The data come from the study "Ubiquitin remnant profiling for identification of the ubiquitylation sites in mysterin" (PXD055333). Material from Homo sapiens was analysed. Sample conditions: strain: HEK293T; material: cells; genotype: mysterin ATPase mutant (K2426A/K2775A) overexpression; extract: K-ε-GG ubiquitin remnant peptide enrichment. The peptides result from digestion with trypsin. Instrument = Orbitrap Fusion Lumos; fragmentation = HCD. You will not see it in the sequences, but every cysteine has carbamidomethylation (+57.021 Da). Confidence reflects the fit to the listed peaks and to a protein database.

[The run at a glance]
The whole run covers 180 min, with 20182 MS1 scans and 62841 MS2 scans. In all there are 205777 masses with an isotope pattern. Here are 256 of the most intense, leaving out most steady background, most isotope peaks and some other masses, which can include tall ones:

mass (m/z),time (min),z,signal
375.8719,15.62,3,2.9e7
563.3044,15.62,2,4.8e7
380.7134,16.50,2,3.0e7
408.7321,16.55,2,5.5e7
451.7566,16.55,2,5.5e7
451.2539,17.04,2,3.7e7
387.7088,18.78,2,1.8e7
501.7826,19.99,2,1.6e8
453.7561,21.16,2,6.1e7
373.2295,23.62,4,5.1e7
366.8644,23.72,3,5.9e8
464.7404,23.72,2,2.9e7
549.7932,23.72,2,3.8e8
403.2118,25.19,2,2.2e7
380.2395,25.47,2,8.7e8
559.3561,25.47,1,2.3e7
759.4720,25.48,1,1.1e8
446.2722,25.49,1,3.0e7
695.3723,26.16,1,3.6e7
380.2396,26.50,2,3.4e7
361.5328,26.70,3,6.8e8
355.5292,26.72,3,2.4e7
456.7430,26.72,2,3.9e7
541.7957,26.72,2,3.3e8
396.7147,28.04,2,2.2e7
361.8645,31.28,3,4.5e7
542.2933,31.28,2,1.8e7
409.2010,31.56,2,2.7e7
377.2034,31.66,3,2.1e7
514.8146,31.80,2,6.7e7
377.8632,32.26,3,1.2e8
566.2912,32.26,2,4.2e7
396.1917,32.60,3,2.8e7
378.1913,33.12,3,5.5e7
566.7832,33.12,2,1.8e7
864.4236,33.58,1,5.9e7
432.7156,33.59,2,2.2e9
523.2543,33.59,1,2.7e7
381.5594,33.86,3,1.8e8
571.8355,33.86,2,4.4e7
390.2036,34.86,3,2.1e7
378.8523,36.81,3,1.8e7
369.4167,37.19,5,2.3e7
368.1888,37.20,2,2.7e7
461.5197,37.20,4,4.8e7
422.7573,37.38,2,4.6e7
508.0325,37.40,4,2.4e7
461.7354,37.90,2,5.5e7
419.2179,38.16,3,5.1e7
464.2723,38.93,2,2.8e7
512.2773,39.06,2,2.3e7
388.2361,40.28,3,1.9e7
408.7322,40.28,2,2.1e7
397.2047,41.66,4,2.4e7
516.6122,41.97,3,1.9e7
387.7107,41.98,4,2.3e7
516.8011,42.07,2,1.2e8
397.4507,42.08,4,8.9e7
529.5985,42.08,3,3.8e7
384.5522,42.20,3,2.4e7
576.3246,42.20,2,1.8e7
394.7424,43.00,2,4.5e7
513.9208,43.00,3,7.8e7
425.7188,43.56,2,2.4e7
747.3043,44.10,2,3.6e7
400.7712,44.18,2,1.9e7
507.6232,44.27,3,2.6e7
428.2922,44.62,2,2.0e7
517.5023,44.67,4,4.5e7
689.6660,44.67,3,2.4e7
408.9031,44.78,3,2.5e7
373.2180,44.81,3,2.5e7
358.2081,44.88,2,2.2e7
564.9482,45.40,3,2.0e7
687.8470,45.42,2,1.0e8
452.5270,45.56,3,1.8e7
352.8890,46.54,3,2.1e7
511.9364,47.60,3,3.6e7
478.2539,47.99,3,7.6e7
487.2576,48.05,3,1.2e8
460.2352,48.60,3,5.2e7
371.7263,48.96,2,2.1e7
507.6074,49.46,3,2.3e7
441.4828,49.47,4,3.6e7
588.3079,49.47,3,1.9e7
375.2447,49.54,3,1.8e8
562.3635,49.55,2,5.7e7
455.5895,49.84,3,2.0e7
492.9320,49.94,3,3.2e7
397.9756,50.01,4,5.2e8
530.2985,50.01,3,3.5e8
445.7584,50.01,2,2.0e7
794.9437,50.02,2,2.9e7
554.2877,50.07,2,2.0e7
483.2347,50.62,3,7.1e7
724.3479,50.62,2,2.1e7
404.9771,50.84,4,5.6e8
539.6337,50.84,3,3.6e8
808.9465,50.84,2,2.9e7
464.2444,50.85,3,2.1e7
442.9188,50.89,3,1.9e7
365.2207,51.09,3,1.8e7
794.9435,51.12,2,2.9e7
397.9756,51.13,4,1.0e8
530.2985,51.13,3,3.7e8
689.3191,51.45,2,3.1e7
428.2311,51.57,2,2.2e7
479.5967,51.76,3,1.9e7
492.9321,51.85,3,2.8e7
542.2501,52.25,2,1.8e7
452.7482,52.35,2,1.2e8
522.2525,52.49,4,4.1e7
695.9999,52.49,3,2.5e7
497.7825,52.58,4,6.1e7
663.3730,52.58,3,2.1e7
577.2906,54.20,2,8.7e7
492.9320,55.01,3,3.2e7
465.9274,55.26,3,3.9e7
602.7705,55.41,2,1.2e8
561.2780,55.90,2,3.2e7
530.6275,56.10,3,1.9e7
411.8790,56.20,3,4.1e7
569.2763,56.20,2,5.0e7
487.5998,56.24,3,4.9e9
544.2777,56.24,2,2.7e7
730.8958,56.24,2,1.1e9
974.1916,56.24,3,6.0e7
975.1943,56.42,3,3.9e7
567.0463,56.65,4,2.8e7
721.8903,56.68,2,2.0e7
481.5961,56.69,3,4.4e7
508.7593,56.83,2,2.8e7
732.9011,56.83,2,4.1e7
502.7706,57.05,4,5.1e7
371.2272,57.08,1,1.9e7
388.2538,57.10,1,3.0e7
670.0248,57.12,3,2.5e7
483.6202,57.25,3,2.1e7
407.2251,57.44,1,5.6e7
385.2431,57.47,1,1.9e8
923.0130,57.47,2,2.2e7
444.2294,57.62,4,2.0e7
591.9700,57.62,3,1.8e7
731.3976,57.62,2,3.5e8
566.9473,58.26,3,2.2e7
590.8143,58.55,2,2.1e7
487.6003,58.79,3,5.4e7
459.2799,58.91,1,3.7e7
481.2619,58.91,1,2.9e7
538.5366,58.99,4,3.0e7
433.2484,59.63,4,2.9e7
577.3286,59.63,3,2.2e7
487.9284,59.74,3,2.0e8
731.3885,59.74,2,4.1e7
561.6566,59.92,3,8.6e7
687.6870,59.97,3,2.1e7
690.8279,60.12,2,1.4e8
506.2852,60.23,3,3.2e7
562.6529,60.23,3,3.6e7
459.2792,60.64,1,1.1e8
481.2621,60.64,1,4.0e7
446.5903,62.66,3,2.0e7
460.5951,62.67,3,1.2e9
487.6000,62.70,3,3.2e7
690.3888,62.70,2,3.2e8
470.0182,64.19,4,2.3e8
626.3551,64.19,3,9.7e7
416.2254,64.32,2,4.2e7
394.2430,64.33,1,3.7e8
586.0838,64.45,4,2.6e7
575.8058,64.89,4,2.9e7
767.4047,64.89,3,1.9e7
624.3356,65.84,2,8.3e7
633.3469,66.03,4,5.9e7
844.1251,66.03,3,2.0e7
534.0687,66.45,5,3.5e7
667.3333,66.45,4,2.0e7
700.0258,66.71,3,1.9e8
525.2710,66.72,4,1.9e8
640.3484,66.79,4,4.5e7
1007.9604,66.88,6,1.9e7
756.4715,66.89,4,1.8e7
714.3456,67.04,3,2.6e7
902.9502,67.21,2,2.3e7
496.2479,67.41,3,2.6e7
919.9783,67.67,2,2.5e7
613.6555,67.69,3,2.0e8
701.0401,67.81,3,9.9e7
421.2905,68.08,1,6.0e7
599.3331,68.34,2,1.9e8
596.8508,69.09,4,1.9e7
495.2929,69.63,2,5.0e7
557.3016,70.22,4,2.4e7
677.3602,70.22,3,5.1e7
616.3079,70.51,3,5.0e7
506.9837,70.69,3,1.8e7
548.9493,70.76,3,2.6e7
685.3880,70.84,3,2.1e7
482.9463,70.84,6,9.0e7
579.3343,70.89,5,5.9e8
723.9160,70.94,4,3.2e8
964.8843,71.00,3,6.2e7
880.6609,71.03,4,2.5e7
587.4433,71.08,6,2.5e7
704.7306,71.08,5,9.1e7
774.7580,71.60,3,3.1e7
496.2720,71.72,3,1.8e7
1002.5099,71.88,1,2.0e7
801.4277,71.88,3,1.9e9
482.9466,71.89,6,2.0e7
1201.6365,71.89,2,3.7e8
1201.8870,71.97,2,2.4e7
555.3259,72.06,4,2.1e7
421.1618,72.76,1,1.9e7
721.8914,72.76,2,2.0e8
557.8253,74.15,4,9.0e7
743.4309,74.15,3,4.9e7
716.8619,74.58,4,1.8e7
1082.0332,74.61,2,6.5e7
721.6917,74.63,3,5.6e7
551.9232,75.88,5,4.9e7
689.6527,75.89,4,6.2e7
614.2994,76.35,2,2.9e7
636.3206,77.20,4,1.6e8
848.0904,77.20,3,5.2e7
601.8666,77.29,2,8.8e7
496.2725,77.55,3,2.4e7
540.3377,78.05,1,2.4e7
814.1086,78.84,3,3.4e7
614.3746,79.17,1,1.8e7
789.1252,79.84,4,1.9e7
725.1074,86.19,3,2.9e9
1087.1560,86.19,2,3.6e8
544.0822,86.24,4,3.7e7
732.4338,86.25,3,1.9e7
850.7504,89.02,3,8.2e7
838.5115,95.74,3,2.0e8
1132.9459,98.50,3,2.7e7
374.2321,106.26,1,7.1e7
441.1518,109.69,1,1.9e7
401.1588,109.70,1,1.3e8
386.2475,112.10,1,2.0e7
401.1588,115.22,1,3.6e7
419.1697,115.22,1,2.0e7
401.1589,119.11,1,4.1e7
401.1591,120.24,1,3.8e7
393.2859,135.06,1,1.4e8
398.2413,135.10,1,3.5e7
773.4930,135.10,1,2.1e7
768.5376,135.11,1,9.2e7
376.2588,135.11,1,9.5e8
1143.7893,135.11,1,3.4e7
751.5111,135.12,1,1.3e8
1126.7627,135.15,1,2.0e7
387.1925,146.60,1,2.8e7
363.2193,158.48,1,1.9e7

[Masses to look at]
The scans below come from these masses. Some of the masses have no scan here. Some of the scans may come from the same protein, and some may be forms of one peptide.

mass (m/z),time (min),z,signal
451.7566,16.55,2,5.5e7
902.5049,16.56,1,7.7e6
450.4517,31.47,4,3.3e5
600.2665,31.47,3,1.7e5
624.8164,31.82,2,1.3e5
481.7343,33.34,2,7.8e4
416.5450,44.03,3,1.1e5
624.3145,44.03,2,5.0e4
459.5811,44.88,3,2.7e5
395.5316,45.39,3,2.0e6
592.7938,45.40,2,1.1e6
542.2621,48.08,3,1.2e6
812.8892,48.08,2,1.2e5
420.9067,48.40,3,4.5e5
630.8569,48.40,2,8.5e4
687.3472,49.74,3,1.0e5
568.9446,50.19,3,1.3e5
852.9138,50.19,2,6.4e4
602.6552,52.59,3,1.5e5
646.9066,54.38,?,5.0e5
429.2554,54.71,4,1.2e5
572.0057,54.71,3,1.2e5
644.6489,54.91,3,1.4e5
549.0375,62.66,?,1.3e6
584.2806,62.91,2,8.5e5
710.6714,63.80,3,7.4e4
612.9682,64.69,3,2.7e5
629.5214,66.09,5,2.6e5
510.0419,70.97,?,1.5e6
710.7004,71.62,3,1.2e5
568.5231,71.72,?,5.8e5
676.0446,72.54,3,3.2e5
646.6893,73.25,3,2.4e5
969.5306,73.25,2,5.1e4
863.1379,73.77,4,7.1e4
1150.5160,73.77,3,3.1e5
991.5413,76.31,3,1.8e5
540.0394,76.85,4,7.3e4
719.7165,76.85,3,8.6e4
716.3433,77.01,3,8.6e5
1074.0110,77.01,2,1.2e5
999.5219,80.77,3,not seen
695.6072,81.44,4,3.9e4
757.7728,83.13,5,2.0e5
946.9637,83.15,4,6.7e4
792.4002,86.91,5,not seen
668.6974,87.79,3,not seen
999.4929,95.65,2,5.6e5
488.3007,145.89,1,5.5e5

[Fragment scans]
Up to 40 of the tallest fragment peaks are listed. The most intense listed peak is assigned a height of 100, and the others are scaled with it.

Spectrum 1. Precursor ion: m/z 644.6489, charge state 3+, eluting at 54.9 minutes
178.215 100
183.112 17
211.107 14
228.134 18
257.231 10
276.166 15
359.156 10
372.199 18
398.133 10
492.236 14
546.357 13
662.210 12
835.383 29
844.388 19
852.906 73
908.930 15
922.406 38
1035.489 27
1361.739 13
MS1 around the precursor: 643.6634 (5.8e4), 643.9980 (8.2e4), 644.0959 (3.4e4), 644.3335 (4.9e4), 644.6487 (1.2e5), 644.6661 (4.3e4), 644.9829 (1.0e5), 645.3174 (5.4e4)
Top candidate: INPENSK[+114.0429]LSDLDSETR
Match confidence: 90%
Protein: Nuclear migration protein nudC (NUDC, Q9Y266)
Fragment matches: 211.11 is b_2-NH3, 228.13 is b_2, 276.17 is y_2, 492.24 is y_4, 835.38 is y_7, 844.39 is y_14-NH3²⁺, 852.91 is y_14²⁺, 922.41 is y_8, 1035.49 is y_9

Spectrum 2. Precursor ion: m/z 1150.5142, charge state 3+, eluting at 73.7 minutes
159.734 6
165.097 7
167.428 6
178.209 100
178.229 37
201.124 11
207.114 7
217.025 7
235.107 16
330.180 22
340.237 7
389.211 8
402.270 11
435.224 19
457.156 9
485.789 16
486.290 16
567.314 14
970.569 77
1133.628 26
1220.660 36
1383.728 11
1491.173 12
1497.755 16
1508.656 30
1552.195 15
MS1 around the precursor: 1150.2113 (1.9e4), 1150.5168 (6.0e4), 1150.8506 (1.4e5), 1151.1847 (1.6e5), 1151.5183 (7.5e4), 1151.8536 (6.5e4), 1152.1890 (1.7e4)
Top candidate: FSISPDEDSSSYSSNSDFNYSYPTK[+114.0429]QAALK
Match confidence: 90%
Protein: Sodium-coupled neutral amino acid symporter 2 (SLC38A2, Q96QD8)
Fragment matches: 201.12 is internal SI, 207.11 is a_2, 235.11 is b_2, 330.18 is b_3-H2O, 402.27 is y_4, 435.22 is b_4, 457.16 is internal PDED, 485.79 is y_8²⁺, 486.29 is y_8²⁺ M+1, 567.31 is y_9²⁺, 970.57 is y_8, 1133.63 is y_9, 1220.66 is y_10, 1383.73 is y_11, 1497.76 is y_12

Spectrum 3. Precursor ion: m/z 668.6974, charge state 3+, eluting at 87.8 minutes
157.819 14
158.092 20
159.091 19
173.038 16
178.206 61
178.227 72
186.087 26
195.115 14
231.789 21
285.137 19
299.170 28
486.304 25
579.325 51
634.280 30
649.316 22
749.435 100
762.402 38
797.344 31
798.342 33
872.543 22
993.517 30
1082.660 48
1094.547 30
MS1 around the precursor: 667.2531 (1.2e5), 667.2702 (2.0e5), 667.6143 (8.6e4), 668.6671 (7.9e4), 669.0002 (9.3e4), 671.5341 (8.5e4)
Top candidate: NAIFQLEK[+114.0429]AILSNEATK
Match confidence: 90%
Protein: Ubiquitin-like modifier-activating enzyme 6 (UBA6, A0AVT1)
Fragment matches: 158.09 is a_2, 186.09 is b_2, 299.17 is b_3, 649.32 is y_6, 762.40 is y_7
Looks chimeric with: HFYWYLTNEGIQYLR, 3+, precursor 668.33. Ions: 285.14 is b_2, 579.33 is y_4, 634.28 is b_4, 749.44 is y_6, 797.34 is b_5

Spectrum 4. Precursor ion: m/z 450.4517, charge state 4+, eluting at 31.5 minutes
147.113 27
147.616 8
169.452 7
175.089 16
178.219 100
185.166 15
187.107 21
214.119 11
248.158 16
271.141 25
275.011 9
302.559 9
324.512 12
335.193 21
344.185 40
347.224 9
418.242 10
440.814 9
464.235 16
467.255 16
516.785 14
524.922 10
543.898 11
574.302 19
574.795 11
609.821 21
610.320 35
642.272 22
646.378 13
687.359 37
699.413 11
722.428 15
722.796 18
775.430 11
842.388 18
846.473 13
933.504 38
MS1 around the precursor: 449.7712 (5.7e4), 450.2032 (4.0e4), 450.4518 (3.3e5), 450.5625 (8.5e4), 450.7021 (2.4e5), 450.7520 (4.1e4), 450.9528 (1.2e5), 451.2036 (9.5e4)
Top candidate: IK[+114.0429]CSGCHSYQESTK
Match confidence: 90%
Protein: Ubiquitin carboxyl-terminal hydrolase 22 (USP22, Q9UPT9)
Fragment matches: 147.11 is y_1, 248.16 is y_2, 335.19 is y_3, 464.24 is y_4, 642.27 is y_11²⁺, 842.39 is y_7

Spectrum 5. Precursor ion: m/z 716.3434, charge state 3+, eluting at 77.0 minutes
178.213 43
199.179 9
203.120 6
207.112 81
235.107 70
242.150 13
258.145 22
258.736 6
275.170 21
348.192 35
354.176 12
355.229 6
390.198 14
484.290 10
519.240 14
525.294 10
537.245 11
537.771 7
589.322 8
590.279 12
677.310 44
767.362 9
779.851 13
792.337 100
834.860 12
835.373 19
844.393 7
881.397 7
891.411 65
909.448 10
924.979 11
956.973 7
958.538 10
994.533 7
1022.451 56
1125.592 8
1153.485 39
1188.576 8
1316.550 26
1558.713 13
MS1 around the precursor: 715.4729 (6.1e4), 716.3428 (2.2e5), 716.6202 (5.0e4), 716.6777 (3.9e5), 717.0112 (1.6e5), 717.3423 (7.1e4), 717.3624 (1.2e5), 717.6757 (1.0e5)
Top candidate: SFILQK[+114.0429]YMMVDSAEDQK
Match confidence: 99%
Protein: CUE domain-containing protein 2 (CUEDC2, Q9H467)
Fragment matches: 207.11 is a_2, 235.11 is b_2, 242.15 is internal LQ, 258.15 is y_2-NH3, 275.17 is y_2, 348.19 is b_3, 390.20 is y_3, 484.29 is internal LQK[+114.0429], 519.24 is y_4, 537.25 is internal K[+114.0429]YM, 590.28 is y_5, 677.31 is y_6, 779.85 is y_12²⁺, 792.34 is y_7, 834.86 is y_13-H2O²⁺, 835.37 is y_13-NH3²⁺, 891.41 is y_8, 956.97 is y_15²⁺, 994.53 is b_7, 1022.45 is y_9, 1125.59 is b_8, 1153.49 is y_10, 1316.55 is y_11, 1558.71 is y_12

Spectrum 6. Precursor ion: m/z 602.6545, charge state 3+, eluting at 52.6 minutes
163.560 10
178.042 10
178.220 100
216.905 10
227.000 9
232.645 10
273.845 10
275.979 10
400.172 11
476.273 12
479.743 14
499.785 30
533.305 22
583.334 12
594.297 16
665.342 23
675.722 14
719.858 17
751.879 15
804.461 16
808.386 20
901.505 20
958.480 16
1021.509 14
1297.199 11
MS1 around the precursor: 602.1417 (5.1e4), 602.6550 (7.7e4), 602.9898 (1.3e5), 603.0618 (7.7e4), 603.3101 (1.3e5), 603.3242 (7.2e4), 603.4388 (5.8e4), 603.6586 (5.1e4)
Top candidate: EK[+114.0429]HLGEPPSALGLSTR
Match confidence: 90%
Protein: Transmembrane protein 94 (TMEM94, Q12767)
Fragment matches: 499.79 is y_10²⁺, 533.31 is y_5, 804.46 is y_8, 808.39 is b_6, 901.51 is y_9

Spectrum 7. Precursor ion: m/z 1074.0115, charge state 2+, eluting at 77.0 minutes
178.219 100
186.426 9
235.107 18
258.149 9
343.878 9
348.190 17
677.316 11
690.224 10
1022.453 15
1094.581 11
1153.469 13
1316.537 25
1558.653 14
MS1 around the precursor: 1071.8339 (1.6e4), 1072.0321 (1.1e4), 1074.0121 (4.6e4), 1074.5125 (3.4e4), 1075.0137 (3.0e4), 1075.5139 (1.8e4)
The same neutral mass as scan 5, at another charge and at about the same time. Recurring here: scan 5's b_2, b_3, y_6, y_9, y_10 and y_11.
Top candidate: SFILQK[+114.0429]YMMVDSAEDQK
Match confidence: 90%
Protein: CUE domain-containing protein 2 (CUEDC2, Q9H467)
Fragment matches: 235.11 is b_2, 258.15 is y_2-NH3, 348.19 is b_3, 677.32 is y_6, 1022.45 is y_9, 1153.47 is y_10, 1316.54 is y_11

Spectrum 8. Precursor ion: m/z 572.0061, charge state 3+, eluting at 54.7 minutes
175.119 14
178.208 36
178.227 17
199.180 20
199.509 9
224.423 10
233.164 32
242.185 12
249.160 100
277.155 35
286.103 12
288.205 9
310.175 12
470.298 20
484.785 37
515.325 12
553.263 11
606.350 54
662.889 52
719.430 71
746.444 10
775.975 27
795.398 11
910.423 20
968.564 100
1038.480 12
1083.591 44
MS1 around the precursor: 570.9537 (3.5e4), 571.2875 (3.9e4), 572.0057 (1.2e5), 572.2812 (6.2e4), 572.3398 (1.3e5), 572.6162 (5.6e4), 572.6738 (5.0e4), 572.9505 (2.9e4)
Top candidate: YLILKDPNK[+114.0429]QVIR
Match confidence: 99%
Protein: Eukaryotic translation initiation factor 3 subunit D (EIF3D, O15371)
Fragment matches: 175.12 is y_1, 242.19 is internal LK, 249.16 is a_2, 277.16 is b_2, 288.21 is y_2, 470.30 is internal ILKD, 484.79 is y_7²⁺, 515.33 is y_4, 606.35 is y_9²⁺, 662.89 is y_10²⁺, 719.43 is y_11²⁺, 746.44 is b_6, 775.98 is y_12²⁺, 968.56 is y_7, 1083.59 is y_8

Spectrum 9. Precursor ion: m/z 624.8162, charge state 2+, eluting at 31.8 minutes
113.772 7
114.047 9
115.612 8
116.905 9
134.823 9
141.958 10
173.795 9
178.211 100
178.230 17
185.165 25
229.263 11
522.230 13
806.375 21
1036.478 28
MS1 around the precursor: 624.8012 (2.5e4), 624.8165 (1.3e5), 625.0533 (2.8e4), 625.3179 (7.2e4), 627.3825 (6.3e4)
Top candidate: LVTECEQK[+114.0429]K
Match confidence: 80%
Could also be: LVTECEQKK[+114.0429] (10%)
Too few site-determining ions to place the modification firmly.
Protein: GA-binding protein alpha chain (GABPA, Q06546)
Fragment matches (first sequence): 185.17 is a_2, 806.38 is y_5, 1036.48 is y_7

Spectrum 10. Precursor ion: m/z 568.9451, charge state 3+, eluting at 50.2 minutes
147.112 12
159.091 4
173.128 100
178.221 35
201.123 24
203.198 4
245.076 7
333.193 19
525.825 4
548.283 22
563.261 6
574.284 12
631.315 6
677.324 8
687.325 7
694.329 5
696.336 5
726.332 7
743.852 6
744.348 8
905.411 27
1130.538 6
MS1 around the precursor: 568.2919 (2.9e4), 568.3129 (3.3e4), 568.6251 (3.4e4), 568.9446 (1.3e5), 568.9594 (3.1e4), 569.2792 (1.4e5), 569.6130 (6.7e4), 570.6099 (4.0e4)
Top candidate: TVEDLK[+114.0429]NNESQWK
Match confidence: 99%
Protein: Ubiquitin conjugation factor E4 B (UBE4B, O95155)
Fragment matches: 147.11 is y_1, 159.09 is immonium W, 173.13 is a_2, 201.12 is b_2, 245.08 is internal ED, 333.19 is y_2, 548.28 is y_4, 563.26 is prec-NH3³⁺, 574.28 is y_8²⁺, 677.32 is y_5, 743.85 is y_11-H2O²⁺, 744.35 is y_11-NH3²⁺, 905.41 is y_7, 1130.54 is y_8-NH3

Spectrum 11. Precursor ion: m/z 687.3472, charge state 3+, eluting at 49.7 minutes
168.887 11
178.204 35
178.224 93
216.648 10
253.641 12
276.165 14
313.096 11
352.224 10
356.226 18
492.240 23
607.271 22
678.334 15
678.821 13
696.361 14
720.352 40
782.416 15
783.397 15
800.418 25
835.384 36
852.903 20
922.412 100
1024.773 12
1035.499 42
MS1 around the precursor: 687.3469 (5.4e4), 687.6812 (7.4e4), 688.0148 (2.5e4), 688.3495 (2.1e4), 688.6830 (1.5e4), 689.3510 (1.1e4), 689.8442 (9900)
Compared with scan 1, the neutral mass is about 128.09 Da heavier. Recurring here: that scan's y_2, y_4, y_7, y_8, y_9 and y_14²⁺. Moved by the same mass: that scan's b_2 to 356.23 (b_3 here).
Top candidate: KINPENSK[+114.0429]LSDLDSETR
Match confidence: 98%
Protein: Nuclear migration protein nudC (NUDC, Q9Y266)
Fragment matches: 276.17 is y_2, 356.23 is b_3, 492.24 is y_4, 607.27 is y_5, 696.36 is b_6, 720.35 is y_6, 783.40 is b_7, 835.38 is y_7, 852.90 is y_14²⁺, 922.41 is y_8, 1035.50 is y_9

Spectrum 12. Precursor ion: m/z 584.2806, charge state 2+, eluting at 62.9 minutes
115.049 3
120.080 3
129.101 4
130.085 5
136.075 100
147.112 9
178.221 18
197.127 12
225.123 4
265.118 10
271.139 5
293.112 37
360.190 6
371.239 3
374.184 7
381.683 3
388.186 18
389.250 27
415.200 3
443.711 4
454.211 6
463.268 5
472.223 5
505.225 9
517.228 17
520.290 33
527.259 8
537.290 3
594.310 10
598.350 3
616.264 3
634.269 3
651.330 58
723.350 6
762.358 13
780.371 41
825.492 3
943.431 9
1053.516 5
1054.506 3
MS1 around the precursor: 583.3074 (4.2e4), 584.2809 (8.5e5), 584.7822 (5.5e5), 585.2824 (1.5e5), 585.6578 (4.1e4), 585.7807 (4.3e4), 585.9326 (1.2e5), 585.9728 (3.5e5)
Top candidate: [-17.0265]-QLYEMMK[+114.0429]K
Match confidence: 99%
Protein: Glycerol kinase 5 (GK5, Q6ZS86)
Fragment matches: 129.10 is y_1-H2O, 130.09 is y_1-NH3, 136.08 is immonium Y, 147.11 is y_1, 197.13 is a_2, 225.12 is b_2, 265.12 is internal YE-CO, 293.11 is internal YE, 360.19 is a_3, 371.24 is y_2-H2O, 374.18 is internal MK[+114.0429], 381.68 is y_5-H2O²⁺, 388.19 is b_3, 389.25 is y_2, 472.22 is y_6²⁺, 505.23 is internal MMK[+114.0429], 517.23 is b_4, 520.29 is y_3, 634.27 is internal EMMK[+114.0429], 651.33 is y_4, 762.36 is y_5-H2O, 780.37 is y_5, 943.43 is y_6

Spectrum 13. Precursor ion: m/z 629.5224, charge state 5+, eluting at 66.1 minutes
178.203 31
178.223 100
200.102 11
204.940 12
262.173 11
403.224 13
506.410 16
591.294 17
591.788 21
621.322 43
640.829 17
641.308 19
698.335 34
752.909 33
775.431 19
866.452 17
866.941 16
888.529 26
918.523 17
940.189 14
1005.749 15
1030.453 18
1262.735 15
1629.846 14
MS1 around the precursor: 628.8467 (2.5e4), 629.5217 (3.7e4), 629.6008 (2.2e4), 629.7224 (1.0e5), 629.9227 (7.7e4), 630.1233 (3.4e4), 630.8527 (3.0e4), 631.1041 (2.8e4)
Top candidate: QAALK[+114.0429]SHYADVDPENQNFLLESNLGKK
Match confidence: 60%
Protein: Sodium-coupled neutral amino acid symporter 2 (SLC38A2, Q96QD8), if the peptide is right
Fragment matches: 200.10 is b_2, 591.29 is b_10-H2O²⁺, 591.79 is b_10-NH3²⁺, 640.83 is b_11-H2O²⁺, 641.31 is b_11-NH3²⁺, 698.34 is b_12-H2O²⁺, 752.91 is y_13²⁺, 775.43 is y_7, 888.53 is y_8

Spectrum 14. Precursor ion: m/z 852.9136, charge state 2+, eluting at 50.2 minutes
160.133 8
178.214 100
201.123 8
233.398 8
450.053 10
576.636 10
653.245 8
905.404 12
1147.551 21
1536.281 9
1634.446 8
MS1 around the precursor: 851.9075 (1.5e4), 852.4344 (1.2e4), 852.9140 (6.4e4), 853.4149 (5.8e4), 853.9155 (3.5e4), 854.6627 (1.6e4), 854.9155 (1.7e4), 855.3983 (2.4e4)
Top candidate: TVEDLK[+114.0429]NNESQWK
Match confidence: 90%
Protein: Ubiquitin conjugation factor E4 B (UBE4B, O95155)
Fragment matches: 201.12 is b_2, 905.40 is y_7, 1147.55 is y_8

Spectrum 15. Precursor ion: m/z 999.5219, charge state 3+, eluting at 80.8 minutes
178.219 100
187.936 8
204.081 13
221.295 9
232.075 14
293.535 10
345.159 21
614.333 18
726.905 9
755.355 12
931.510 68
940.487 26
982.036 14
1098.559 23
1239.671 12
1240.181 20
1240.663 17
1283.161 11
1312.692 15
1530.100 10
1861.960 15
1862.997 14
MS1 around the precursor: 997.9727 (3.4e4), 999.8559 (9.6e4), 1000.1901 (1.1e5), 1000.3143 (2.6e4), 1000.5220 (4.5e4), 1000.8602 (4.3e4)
Top candidate: CALSSPSLAFTPPIK[+114.0429]TLGTPTQPGSTPR
Match confidence: 90%
Protein: Nucleoporin NUP35 (NUP35, Q8NFH5)
Fragment matches: 204.08 is a_2, 232.08 is b_2, 345.16 is b_3, 614.33 is y_6, 931.51 is y_17²⁺, 940.49 is y_9, 982.04 is y_18²⁺, 1098.56 is y_11, 1239.67 is y_23²⁺, 1240.18 is y_23²⁺ M+1, 1240.66 is b_23²⁺, 1312.69 is y_13

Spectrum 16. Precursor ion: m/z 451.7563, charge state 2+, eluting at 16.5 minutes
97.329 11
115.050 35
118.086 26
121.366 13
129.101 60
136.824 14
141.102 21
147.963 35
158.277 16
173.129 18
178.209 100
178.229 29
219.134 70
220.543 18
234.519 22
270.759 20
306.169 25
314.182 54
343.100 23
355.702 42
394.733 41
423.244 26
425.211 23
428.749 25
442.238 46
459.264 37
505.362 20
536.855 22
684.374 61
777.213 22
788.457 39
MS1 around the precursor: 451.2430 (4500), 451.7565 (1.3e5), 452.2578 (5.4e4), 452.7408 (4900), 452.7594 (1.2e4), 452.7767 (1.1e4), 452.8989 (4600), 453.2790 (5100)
Top candidate: KGQQK[+114.0429]TV
Match confidence: 99%
Protein: Histone H2A.Z (H2AZ1, P0C0S5)
Fragment matches: 118.09 is y_1, 219.13 is y_2, 314.18 is b_3, 425.21 is b_4-NH3, 442.24 is b_4, 684.37 is b_5

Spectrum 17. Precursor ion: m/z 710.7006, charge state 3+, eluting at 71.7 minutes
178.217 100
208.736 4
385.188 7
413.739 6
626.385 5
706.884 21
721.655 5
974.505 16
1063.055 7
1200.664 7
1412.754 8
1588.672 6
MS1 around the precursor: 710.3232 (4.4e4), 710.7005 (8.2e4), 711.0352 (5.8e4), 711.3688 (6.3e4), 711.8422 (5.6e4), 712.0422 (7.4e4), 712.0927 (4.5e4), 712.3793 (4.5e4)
Top candidate: GMITVTDPDLIEK[+114.0429]SNLNR
Match confidence: 60%
Protein: Ubiquitin-like modifier-activating enzyme 6 (UBA6, A0AVT1), if the peptide is right
Fragment matches: 385.19 is b_4-H2O, 706.88 is y_11²⁺, 974.51 is y_7, 1200.66 is y_9, 1412.75 is y_11

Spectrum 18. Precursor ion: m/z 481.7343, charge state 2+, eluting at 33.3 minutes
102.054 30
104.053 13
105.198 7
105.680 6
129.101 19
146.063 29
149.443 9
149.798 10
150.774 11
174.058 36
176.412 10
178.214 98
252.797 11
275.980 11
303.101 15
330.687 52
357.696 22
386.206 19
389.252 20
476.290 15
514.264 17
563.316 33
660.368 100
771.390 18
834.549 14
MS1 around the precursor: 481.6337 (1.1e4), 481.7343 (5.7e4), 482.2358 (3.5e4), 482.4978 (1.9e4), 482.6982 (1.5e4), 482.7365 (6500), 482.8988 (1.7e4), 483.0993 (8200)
Top candidate: [+42.0106]-MEPSSK[+114.0429]K
Match confidence: 90%
Could also be: [+42.0106]-MEPSSKK[+114.0429] (10%)
Too few site-determining ions to place the modification firmly.
Protein: Solute carrier family 2, facilitated glucose transporter member 1 (SLC2A1, P11166)
Fragment matches (first sequence): 102.05 is immonium E, 104.05 is immonium M, 129.10 is y_1-H2O, 146.06 is a_1, 174.06 is b_1, 303.10 is b_2, 330.69 is y_5²⁺, 386.21 is y_6-H2O²⁺, 389.25 is y_2, 514.26 is internal PSSK[+114.0429], 563.32 is y_4, 660.37 is y_5

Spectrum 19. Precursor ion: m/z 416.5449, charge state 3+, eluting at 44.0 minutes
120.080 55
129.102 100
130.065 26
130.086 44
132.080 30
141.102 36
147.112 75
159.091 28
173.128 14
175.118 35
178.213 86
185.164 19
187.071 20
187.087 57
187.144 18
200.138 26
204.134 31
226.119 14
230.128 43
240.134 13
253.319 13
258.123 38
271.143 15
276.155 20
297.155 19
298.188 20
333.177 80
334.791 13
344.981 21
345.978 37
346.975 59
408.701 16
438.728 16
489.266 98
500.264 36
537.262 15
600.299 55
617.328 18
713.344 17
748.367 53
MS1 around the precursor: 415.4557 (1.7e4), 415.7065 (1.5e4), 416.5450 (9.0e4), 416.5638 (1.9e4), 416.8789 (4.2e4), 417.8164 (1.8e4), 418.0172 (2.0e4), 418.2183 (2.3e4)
Top candidate: AWK[+114.0429]MQGVGEK
Match confidence: 99%
Protein: Ubiquitin carboxyl-terminal hydrolase 22 (USP22, Q9UPT9)
Fragment matches: 129.10 is y_1-H2O, 130.09 is y_1-NH3, 147.11 is y_1, 159.09 is immonium W, 187.07 is internal GE, 230.13 is a_2, 258.12 is b_2, 276.16 is y_2, 333.18 is y_3, 408.70 is b_6²⁺, 489.27 is y_5, 500.26 is b_3, 600.30 is y_6-NH3, 617.33 is y_6, 748.37 is y_7

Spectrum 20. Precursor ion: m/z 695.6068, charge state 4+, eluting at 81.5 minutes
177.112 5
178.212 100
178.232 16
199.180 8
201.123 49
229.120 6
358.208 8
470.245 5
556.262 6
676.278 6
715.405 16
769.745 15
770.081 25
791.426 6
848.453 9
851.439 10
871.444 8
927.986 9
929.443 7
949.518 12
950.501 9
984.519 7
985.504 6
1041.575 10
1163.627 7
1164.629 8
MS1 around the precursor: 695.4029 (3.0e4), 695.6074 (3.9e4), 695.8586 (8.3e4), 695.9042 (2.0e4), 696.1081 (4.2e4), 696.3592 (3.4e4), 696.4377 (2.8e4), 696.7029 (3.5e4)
Top candidate: DIEDPELIIK[+114.0429]HFHEAYPGSVVTR
Match confidence: 90%
Protein: Osmosensitive cation channel TMEM63C (TMEM63C, Q9P1W3)
Fragment matches: 201.12 is a_2, 229.12 is b_2, 358.21 is y_7²⁺, 715.41 is y_7, 769.75 is y_19³⁺, 770.08 is y_19³⁺ M+1, 851.44 is b_13²⁺, 871.44 is y_14²⁺, 927.99 is y_15²⁺, 949.52 is y_9, 984.52 is y_16²⁺

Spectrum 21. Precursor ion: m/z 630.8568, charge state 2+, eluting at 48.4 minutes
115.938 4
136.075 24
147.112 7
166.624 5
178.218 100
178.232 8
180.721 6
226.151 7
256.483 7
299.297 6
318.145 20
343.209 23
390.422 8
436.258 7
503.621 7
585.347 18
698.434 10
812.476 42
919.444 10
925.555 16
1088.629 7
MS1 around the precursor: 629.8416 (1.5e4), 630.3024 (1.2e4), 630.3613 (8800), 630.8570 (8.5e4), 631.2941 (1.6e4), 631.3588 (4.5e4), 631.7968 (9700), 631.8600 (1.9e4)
Top candidate: ATYINLK[+114.0429]PAR
Match confidence: 99%
Protein: CUE domain-containing protein 2 (CUEDC2, Q9H467)
Fragment matches: 136.08 is immonium Y, 318.15 is b_3-H2O, 343.21 is y_3, 585.35 is y_4, 698.43 is y_5, 812.48 is y_6, 925.56 is y_7, 1088.63 is y_8

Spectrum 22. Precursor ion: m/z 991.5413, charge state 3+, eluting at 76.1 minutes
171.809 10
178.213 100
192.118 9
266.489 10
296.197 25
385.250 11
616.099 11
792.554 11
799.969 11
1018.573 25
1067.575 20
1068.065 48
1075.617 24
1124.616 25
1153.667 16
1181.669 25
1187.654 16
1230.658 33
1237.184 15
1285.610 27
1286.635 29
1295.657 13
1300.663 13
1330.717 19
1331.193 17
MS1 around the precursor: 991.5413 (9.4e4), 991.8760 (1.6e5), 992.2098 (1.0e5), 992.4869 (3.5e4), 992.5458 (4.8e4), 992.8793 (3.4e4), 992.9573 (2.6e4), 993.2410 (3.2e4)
Top candidate: unidentified

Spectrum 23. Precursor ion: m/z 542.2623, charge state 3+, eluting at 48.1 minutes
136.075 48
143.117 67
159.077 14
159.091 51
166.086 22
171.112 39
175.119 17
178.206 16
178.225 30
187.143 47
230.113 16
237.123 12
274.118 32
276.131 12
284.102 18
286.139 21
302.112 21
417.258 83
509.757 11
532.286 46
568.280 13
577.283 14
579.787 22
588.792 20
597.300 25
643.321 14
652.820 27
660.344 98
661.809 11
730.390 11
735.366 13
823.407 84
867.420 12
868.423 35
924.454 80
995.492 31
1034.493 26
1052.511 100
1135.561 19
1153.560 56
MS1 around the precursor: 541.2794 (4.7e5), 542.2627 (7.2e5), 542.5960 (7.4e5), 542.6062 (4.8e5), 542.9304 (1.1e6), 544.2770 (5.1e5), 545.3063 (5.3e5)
Top candidate: VADWTGATYQDK[+114.0429]R
Match confidence: 99%
Protein: Eukaryotic translation initiation factor 3 subunit D (EIF3D, O15371)
Fragment matches: 136.08 is immonium Y, 143.12 is a_2, 159.08 is internal TG, 159.09 is immonium W, 171.11 is b_2, 175.12 is y_1, 230.11 is internal TGA, 274.12 is internal DW-CO, 286.14 is b_3, 302.11 is internal DW, 417.26 is y_2, 532.29 is y_3, 568.28 is y_9-H2O²⁺, 577.28 is y_9²⁺, 643.32 is y_4-NH3, 660.34 is y_4, 661.81 is y_10-NH3²⁺, 823.41 is y_5, 924.45 is y_6, 995.49 is y_7, 1034.49 is y_8-H2O, 1052.51 is y_8, 1135.56 is y_9-H2O, 1153.56 is y_9

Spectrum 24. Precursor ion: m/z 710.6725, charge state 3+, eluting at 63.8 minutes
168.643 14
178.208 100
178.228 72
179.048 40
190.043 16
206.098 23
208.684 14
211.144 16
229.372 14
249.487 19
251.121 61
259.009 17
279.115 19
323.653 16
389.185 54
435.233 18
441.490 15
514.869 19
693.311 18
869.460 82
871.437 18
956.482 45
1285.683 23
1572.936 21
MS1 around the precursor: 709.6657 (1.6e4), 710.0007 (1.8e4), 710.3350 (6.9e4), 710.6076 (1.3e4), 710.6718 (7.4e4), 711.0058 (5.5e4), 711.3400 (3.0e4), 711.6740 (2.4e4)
Top candidate: unidentified

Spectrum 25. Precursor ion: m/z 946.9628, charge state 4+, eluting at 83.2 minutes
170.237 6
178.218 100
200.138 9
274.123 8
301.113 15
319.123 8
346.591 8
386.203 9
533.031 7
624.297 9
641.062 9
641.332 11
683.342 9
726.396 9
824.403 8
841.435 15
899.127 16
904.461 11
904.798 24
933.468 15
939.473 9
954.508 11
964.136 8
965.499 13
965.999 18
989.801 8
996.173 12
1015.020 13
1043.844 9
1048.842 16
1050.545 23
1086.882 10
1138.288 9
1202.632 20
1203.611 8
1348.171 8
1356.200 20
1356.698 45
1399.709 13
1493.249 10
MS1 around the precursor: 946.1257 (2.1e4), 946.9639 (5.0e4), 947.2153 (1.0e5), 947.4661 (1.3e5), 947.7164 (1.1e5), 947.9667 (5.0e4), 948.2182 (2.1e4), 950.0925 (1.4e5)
Top candidate: GENINICWSPDGQTIAVGNKDDVVTFIDAK[+114.0429]THR
Match confidence: 90%
Protein: THO complex subunit 3 (THOC3, Q96J01)
Fragment matches: 301.11 is b_3, 624.30 is b_6-NH3, 641.33 is b_6, 726.40 is y_5, 824.40 is y_6-NH3, 841.44 is y_6, 904.46 is y_24³⁺, 904.80 is y_24³⁺ M+1, 933.47 is y_25³⁺, 954.51 is y_7, 965.50 is y_16²⁺, 966.00 is y_16²⁺ M+1, 1015.02 is y_17²⁺, 1048.84 is y_27³⁺, 1050.55 is y_18²⁺, 1202.63 is y_9, 1356.20 is y_24²⁺, 1356.70 is y_24²⁺ M+1, 1399.71 is y_25²⁺

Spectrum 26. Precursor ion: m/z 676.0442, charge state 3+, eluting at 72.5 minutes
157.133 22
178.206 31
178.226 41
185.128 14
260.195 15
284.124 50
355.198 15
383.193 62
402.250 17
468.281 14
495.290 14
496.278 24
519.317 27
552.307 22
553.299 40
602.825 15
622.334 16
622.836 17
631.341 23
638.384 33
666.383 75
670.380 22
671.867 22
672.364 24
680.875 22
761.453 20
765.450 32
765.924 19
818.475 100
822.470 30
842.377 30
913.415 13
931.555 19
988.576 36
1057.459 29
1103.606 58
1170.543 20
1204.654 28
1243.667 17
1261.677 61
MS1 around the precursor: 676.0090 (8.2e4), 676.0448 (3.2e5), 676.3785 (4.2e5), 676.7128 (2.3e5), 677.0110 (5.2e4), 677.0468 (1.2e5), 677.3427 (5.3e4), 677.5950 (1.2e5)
Top candidate: no peptide assigned

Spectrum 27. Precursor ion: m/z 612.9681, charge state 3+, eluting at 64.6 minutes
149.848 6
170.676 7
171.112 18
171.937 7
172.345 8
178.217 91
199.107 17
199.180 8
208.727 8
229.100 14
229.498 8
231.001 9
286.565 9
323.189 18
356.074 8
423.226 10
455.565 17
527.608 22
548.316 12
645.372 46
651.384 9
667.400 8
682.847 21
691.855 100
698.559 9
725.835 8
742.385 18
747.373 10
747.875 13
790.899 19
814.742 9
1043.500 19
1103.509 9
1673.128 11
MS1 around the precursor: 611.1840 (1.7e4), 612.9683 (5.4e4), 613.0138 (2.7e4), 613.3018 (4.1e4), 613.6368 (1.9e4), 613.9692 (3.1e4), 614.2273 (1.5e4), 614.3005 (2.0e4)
Top candidate: no peptide assigned

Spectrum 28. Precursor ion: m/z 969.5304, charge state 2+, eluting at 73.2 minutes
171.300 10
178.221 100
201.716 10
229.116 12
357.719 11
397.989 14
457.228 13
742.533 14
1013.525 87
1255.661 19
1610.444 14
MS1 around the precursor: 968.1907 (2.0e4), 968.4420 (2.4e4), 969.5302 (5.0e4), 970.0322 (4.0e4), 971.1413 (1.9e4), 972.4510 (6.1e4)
Top candidate: EVIDLLK[+114.0429]PDQVEGIQK
Match confidence: 90%
Protein: Kinectin (KTN1, Q86UP2)
Fragment matches: 229.12 is b_2, 457.23 is b_4, 1013.53 is y_9, 1255.66 is y_10

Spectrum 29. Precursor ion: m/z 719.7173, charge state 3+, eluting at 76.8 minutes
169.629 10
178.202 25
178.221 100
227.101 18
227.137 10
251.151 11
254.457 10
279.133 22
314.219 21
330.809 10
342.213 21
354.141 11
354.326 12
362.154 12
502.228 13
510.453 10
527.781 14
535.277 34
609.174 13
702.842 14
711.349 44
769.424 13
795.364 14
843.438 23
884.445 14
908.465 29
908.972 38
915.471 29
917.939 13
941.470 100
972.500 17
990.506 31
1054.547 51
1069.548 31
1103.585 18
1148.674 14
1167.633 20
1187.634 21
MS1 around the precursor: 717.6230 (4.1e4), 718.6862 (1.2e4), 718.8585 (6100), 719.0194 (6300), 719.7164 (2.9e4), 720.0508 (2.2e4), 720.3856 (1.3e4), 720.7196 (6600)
Top candidate: K[+114.0429]VPEFQFLIGDEAATHLK
Match confidence: 90%
Protein: Mannose-6-phosphate isomerase (MPI, P34949)
Fragment matches: 227.10 is internal PE, 251.15 is internal HL, 314.22 is a_2, 342.21 is b_2, 502.23 is internal PEFQ, 527.78 is y_10²⁺, 769.42 is y_7, 843.44 is b_6, 884.45 is y_8, 908.47 is y_16²⁺, 908.97 is y_16²⁺ M+1, 941.47 is y_9, 972.50 is b_7-H2O, 990.51 is b_7, 1054.55 is y_10, 1103.59 is b_8, 1167.63 is y_11

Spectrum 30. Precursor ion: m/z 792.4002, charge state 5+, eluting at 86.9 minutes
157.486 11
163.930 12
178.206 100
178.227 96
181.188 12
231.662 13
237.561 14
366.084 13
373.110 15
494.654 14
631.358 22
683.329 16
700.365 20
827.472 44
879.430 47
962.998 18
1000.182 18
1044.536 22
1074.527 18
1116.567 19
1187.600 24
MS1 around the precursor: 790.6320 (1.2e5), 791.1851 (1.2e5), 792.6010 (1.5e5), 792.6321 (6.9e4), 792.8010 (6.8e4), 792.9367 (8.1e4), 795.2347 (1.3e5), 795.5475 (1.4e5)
Top candidate: QKTENVFVDEPLIHATTYIPLMDNADSSPVVDK[+114.0429]R with an M+1 precursor
Match confidence: 60%
Protein: Kinectin (KTN1, Q86UP2), if the peptide is right
Fragment matches: 631.36 is y_4, 683.33 is b_6-NH3, 700.37 is b_6, 827.47 is y_6, 879.43 is y_15²⁺, 1116.57 is y_9, 1187.60 is y_10

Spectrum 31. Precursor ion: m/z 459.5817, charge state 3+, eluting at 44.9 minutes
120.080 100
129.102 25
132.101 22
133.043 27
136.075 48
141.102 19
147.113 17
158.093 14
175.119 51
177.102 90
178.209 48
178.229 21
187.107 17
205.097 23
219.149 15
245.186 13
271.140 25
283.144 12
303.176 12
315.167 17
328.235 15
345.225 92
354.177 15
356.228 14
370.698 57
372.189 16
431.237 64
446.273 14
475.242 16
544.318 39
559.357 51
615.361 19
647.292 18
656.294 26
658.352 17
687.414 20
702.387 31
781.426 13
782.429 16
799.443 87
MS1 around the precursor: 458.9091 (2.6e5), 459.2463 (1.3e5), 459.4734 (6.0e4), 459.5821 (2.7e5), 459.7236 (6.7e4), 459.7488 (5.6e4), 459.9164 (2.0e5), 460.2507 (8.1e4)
Top candidate: K[+114.0429]ITSNCTIGLR
Match confidence: 98%
Protein: Ubiquitin carboxyl-terminal hydrolase 22 (USP22, Q9UPT9)
Fragment matches: 133.04 is immonium C(cam), 158.09 is y_1-NH3, 175.12 is y_1, 328.24 is a_2, 345.23 is y_3, 356.23 is b_2, 559.36 is y_5, 658.35 is b_5

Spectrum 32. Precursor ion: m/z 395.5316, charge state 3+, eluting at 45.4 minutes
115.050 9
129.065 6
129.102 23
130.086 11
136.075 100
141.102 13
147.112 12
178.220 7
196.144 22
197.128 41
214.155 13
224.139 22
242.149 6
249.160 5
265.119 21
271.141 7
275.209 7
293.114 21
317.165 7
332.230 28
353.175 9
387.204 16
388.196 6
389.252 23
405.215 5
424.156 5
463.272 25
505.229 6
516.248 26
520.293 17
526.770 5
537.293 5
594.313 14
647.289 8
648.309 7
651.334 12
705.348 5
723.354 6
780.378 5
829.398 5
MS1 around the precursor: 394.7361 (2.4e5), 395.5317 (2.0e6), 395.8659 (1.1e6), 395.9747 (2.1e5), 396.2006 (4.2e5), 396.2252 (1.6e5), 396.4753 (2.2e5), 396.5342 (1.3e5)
Against scan 12, the neutral mass is about 17.03 Da heavier. The peaks in common include that scan's y_1, y_2, y_3, y_4 and y_5. Moved by the same mass: that scan's b_2 to 242.15, b_3 to 405.22.
Top candidate: QLYEMMK[+114.0429]K
Match confidence: 99%
Protein: Glycerol kinase 5 (GK5, Q6ZS86)
Fragment matches: 129.10 is y_1-H2O, 130.09 is y_1-NH3, 136.08 is immonium Y, 147.11 is y_1, 214.16 is a_2, 224.14 is b_2-H2O, 242.15 is b_2, 265.12 is internal YE-CO, 293.11 is internal YE, 387.20 is b_3-H2O, 389.25 is y_2, 405.22 is b_3, 424.16 is internal YEM, 505.23 is internal MMK[+114.0429], 516.25 is b_4-H2O, 520.29 is y_3, 647.29 is b_5-H2O, 651.33 is y_4, 780.38 is y_5

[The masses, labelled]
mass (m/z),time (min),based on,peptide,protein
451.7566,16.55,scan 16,KGQQK[+114.0429]TV,H2AZ1
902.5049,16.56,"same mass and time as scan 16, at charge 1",KGQQK[+114.0429]TV,H2AZ1
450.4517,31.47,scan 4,IK[+114.0429]CSGCHSYQESTK,USP22
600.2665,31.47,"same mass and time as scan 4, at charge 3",IK[+114.0429]CSGCHSYQESTK,USP22
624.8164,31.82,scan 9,LVTECEQK[+114.0429]K (site uncertain),GABPA
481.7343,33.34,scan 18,[+42.0106]-MEPSSK[+114.0429]K (site uncertain),SLC2A1
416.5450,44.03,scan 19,AWK[+114.0429]MQGVGEK,USP22
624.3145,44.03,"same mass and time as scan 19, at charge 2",AWK[+114.0429]MQGVGEK,USP22
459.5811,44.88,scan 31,K[+114.0429]ITSNCTIGLR,USP22
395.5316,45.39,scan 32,QLYEMMK[+114.0429]K,GK5
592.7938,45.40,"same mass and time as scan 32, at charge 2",QLYEMMK[+114.0429]K,GK5
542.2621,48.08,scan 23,VADWTGATYQDK[+114.0429]R,EIF3D
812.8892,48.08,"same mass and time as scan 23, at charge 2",VADWTGATYQDK[+114.0429]R,EIF3D
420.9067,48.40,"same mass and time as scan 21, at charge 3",ATYINLK[+114.0429]PAR,CUEDC2
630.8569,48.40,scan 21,ATYINLK[+114.0429]PAR,CUEDC2
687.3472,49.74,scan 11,KINPENSK[+114.0429]LSDLDSETR,NUDC
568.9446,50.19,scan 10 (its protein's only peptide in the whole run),TVEDLK[+114.0429]NNESQWK,UBE4B (rests on one peptide)
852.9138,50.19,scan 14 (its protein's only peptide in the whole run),TVEDLK[+114.0429]NNESQWK,UBE4B (rests on one peptide)
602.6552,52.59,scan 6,EK[+114.0429]HLGEPPSALGLSTR,TMEM94
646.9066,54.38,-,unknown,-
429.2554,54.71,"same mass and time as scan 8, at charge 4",YLILKDPNK[+114.0429]QVIR,EIF3D
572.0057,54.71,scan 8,YLILKDPNK[+114.0429]QVIR,EIF3D
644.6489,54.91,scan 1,INPENSK[+114.0429]LSDLDSETR,NUDC
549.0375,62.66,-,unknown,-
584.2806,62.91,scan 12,[-17.0265]-QLYEMMK[+114.0429]K,GK5
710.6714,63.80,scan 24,unknown,-
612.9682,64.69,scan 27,unknown,-
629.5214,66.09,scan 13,QAALK[+114.0429]SHYADVDPENQNFLLESNLGKK (uncertain),"SLC38A2, if the peptide is right"
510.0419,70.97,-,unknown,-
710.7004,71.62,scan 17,GMITVTDPDLIEK[+114.0429]SNLNR (uncertain),"UBA6, if the peptide is right"
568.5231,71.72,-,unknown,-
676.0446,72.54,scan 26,unknown,-
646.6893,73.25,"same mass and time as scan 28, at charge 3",EVIDLLK[+114.0429]PDQVEGIQK,KTN1
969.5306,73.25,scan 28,EVIDLLK[+114.0429]PDQVEGIQK,KTN1
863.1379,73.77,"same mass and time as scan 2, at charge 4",FSISPDEDSSSYSSNSDFNYSYPTK[+114.0429]QAALK,SLC38A2
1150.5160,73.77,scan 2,FSISPDEDSSSYSSNSDFNYSYPTK[+114.0429]QAALK,SLC38A2
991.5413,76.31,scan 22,unknown,-
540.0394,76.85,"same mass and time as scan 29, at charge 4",K[+114.0429]VPEFQFLIGDEAATHLK,MPI
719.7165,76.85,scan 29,K[+114.0429]VPEFQFLIGDEAATHLK,MPI
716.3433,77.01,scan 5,SFILQK[+114.0429]YMMVDSAEDQK,CUEDC2
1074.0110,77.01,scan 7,SFILQK[+114.0429]YMMVDSAEDQK,CUEDC2
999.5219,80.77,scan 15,CALSSPSLAFTPPIK[+114.0429]TLGTPTQPGSTPR,NUP35
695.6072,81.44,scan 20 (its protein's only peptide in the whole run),DIEDPELIIK[+114.0429]HFHEAYPGSVVTR,TMEM63C (rests on one peptide)
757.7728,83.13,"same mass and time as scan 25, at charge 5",GENINICWSPDGQTIAVGNKDDVVTFIDAK[+114.0429]THR,THOC3
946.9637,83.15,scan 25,GENINICWSPDGQTIAVGNKDDVVTFIDAK[+114.0429]THR,THOC3
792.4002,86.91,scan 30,QKTENVFVDEPLIHATTYIPLMDNADSSPVVDK[+114.0429]R with an M+1 precursor (uncertain),"KTN1, if the peptide is right"
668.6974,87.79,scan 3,NAIFQLEK[+114.0429]AILSNEATK,UBA6
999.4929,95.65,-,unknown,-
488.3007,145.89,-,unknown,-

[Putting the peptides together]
- Scans 1 and 11: 2 peptides of Nuclear migration protein nudC (NUDC, Q9Y266). These scans cover residues 268-284 of its 331 residues.
- Scans 4, 19 and 31: 3 peptides of Ubiquitin carboxyl-terminal hydrolase 22 (USP22, Q9UPT9). These scans cover residues 135-144, 166-176 and 381-394 of its 525 residues.
- Scans 5, 7 and 21: 2 peptides of CUE domain-containing protein 2 (CUEDC2, Q9H467). These scans cover residues 214-230 and 273-282 of its 287 residues.
- Scans 8 and 23: 2 peptides of Eukaryotic translation initiation factor 3 subunit D (EIF3D, O15371). These scans cover residues 42-54 and 506-518 of its 548 residues.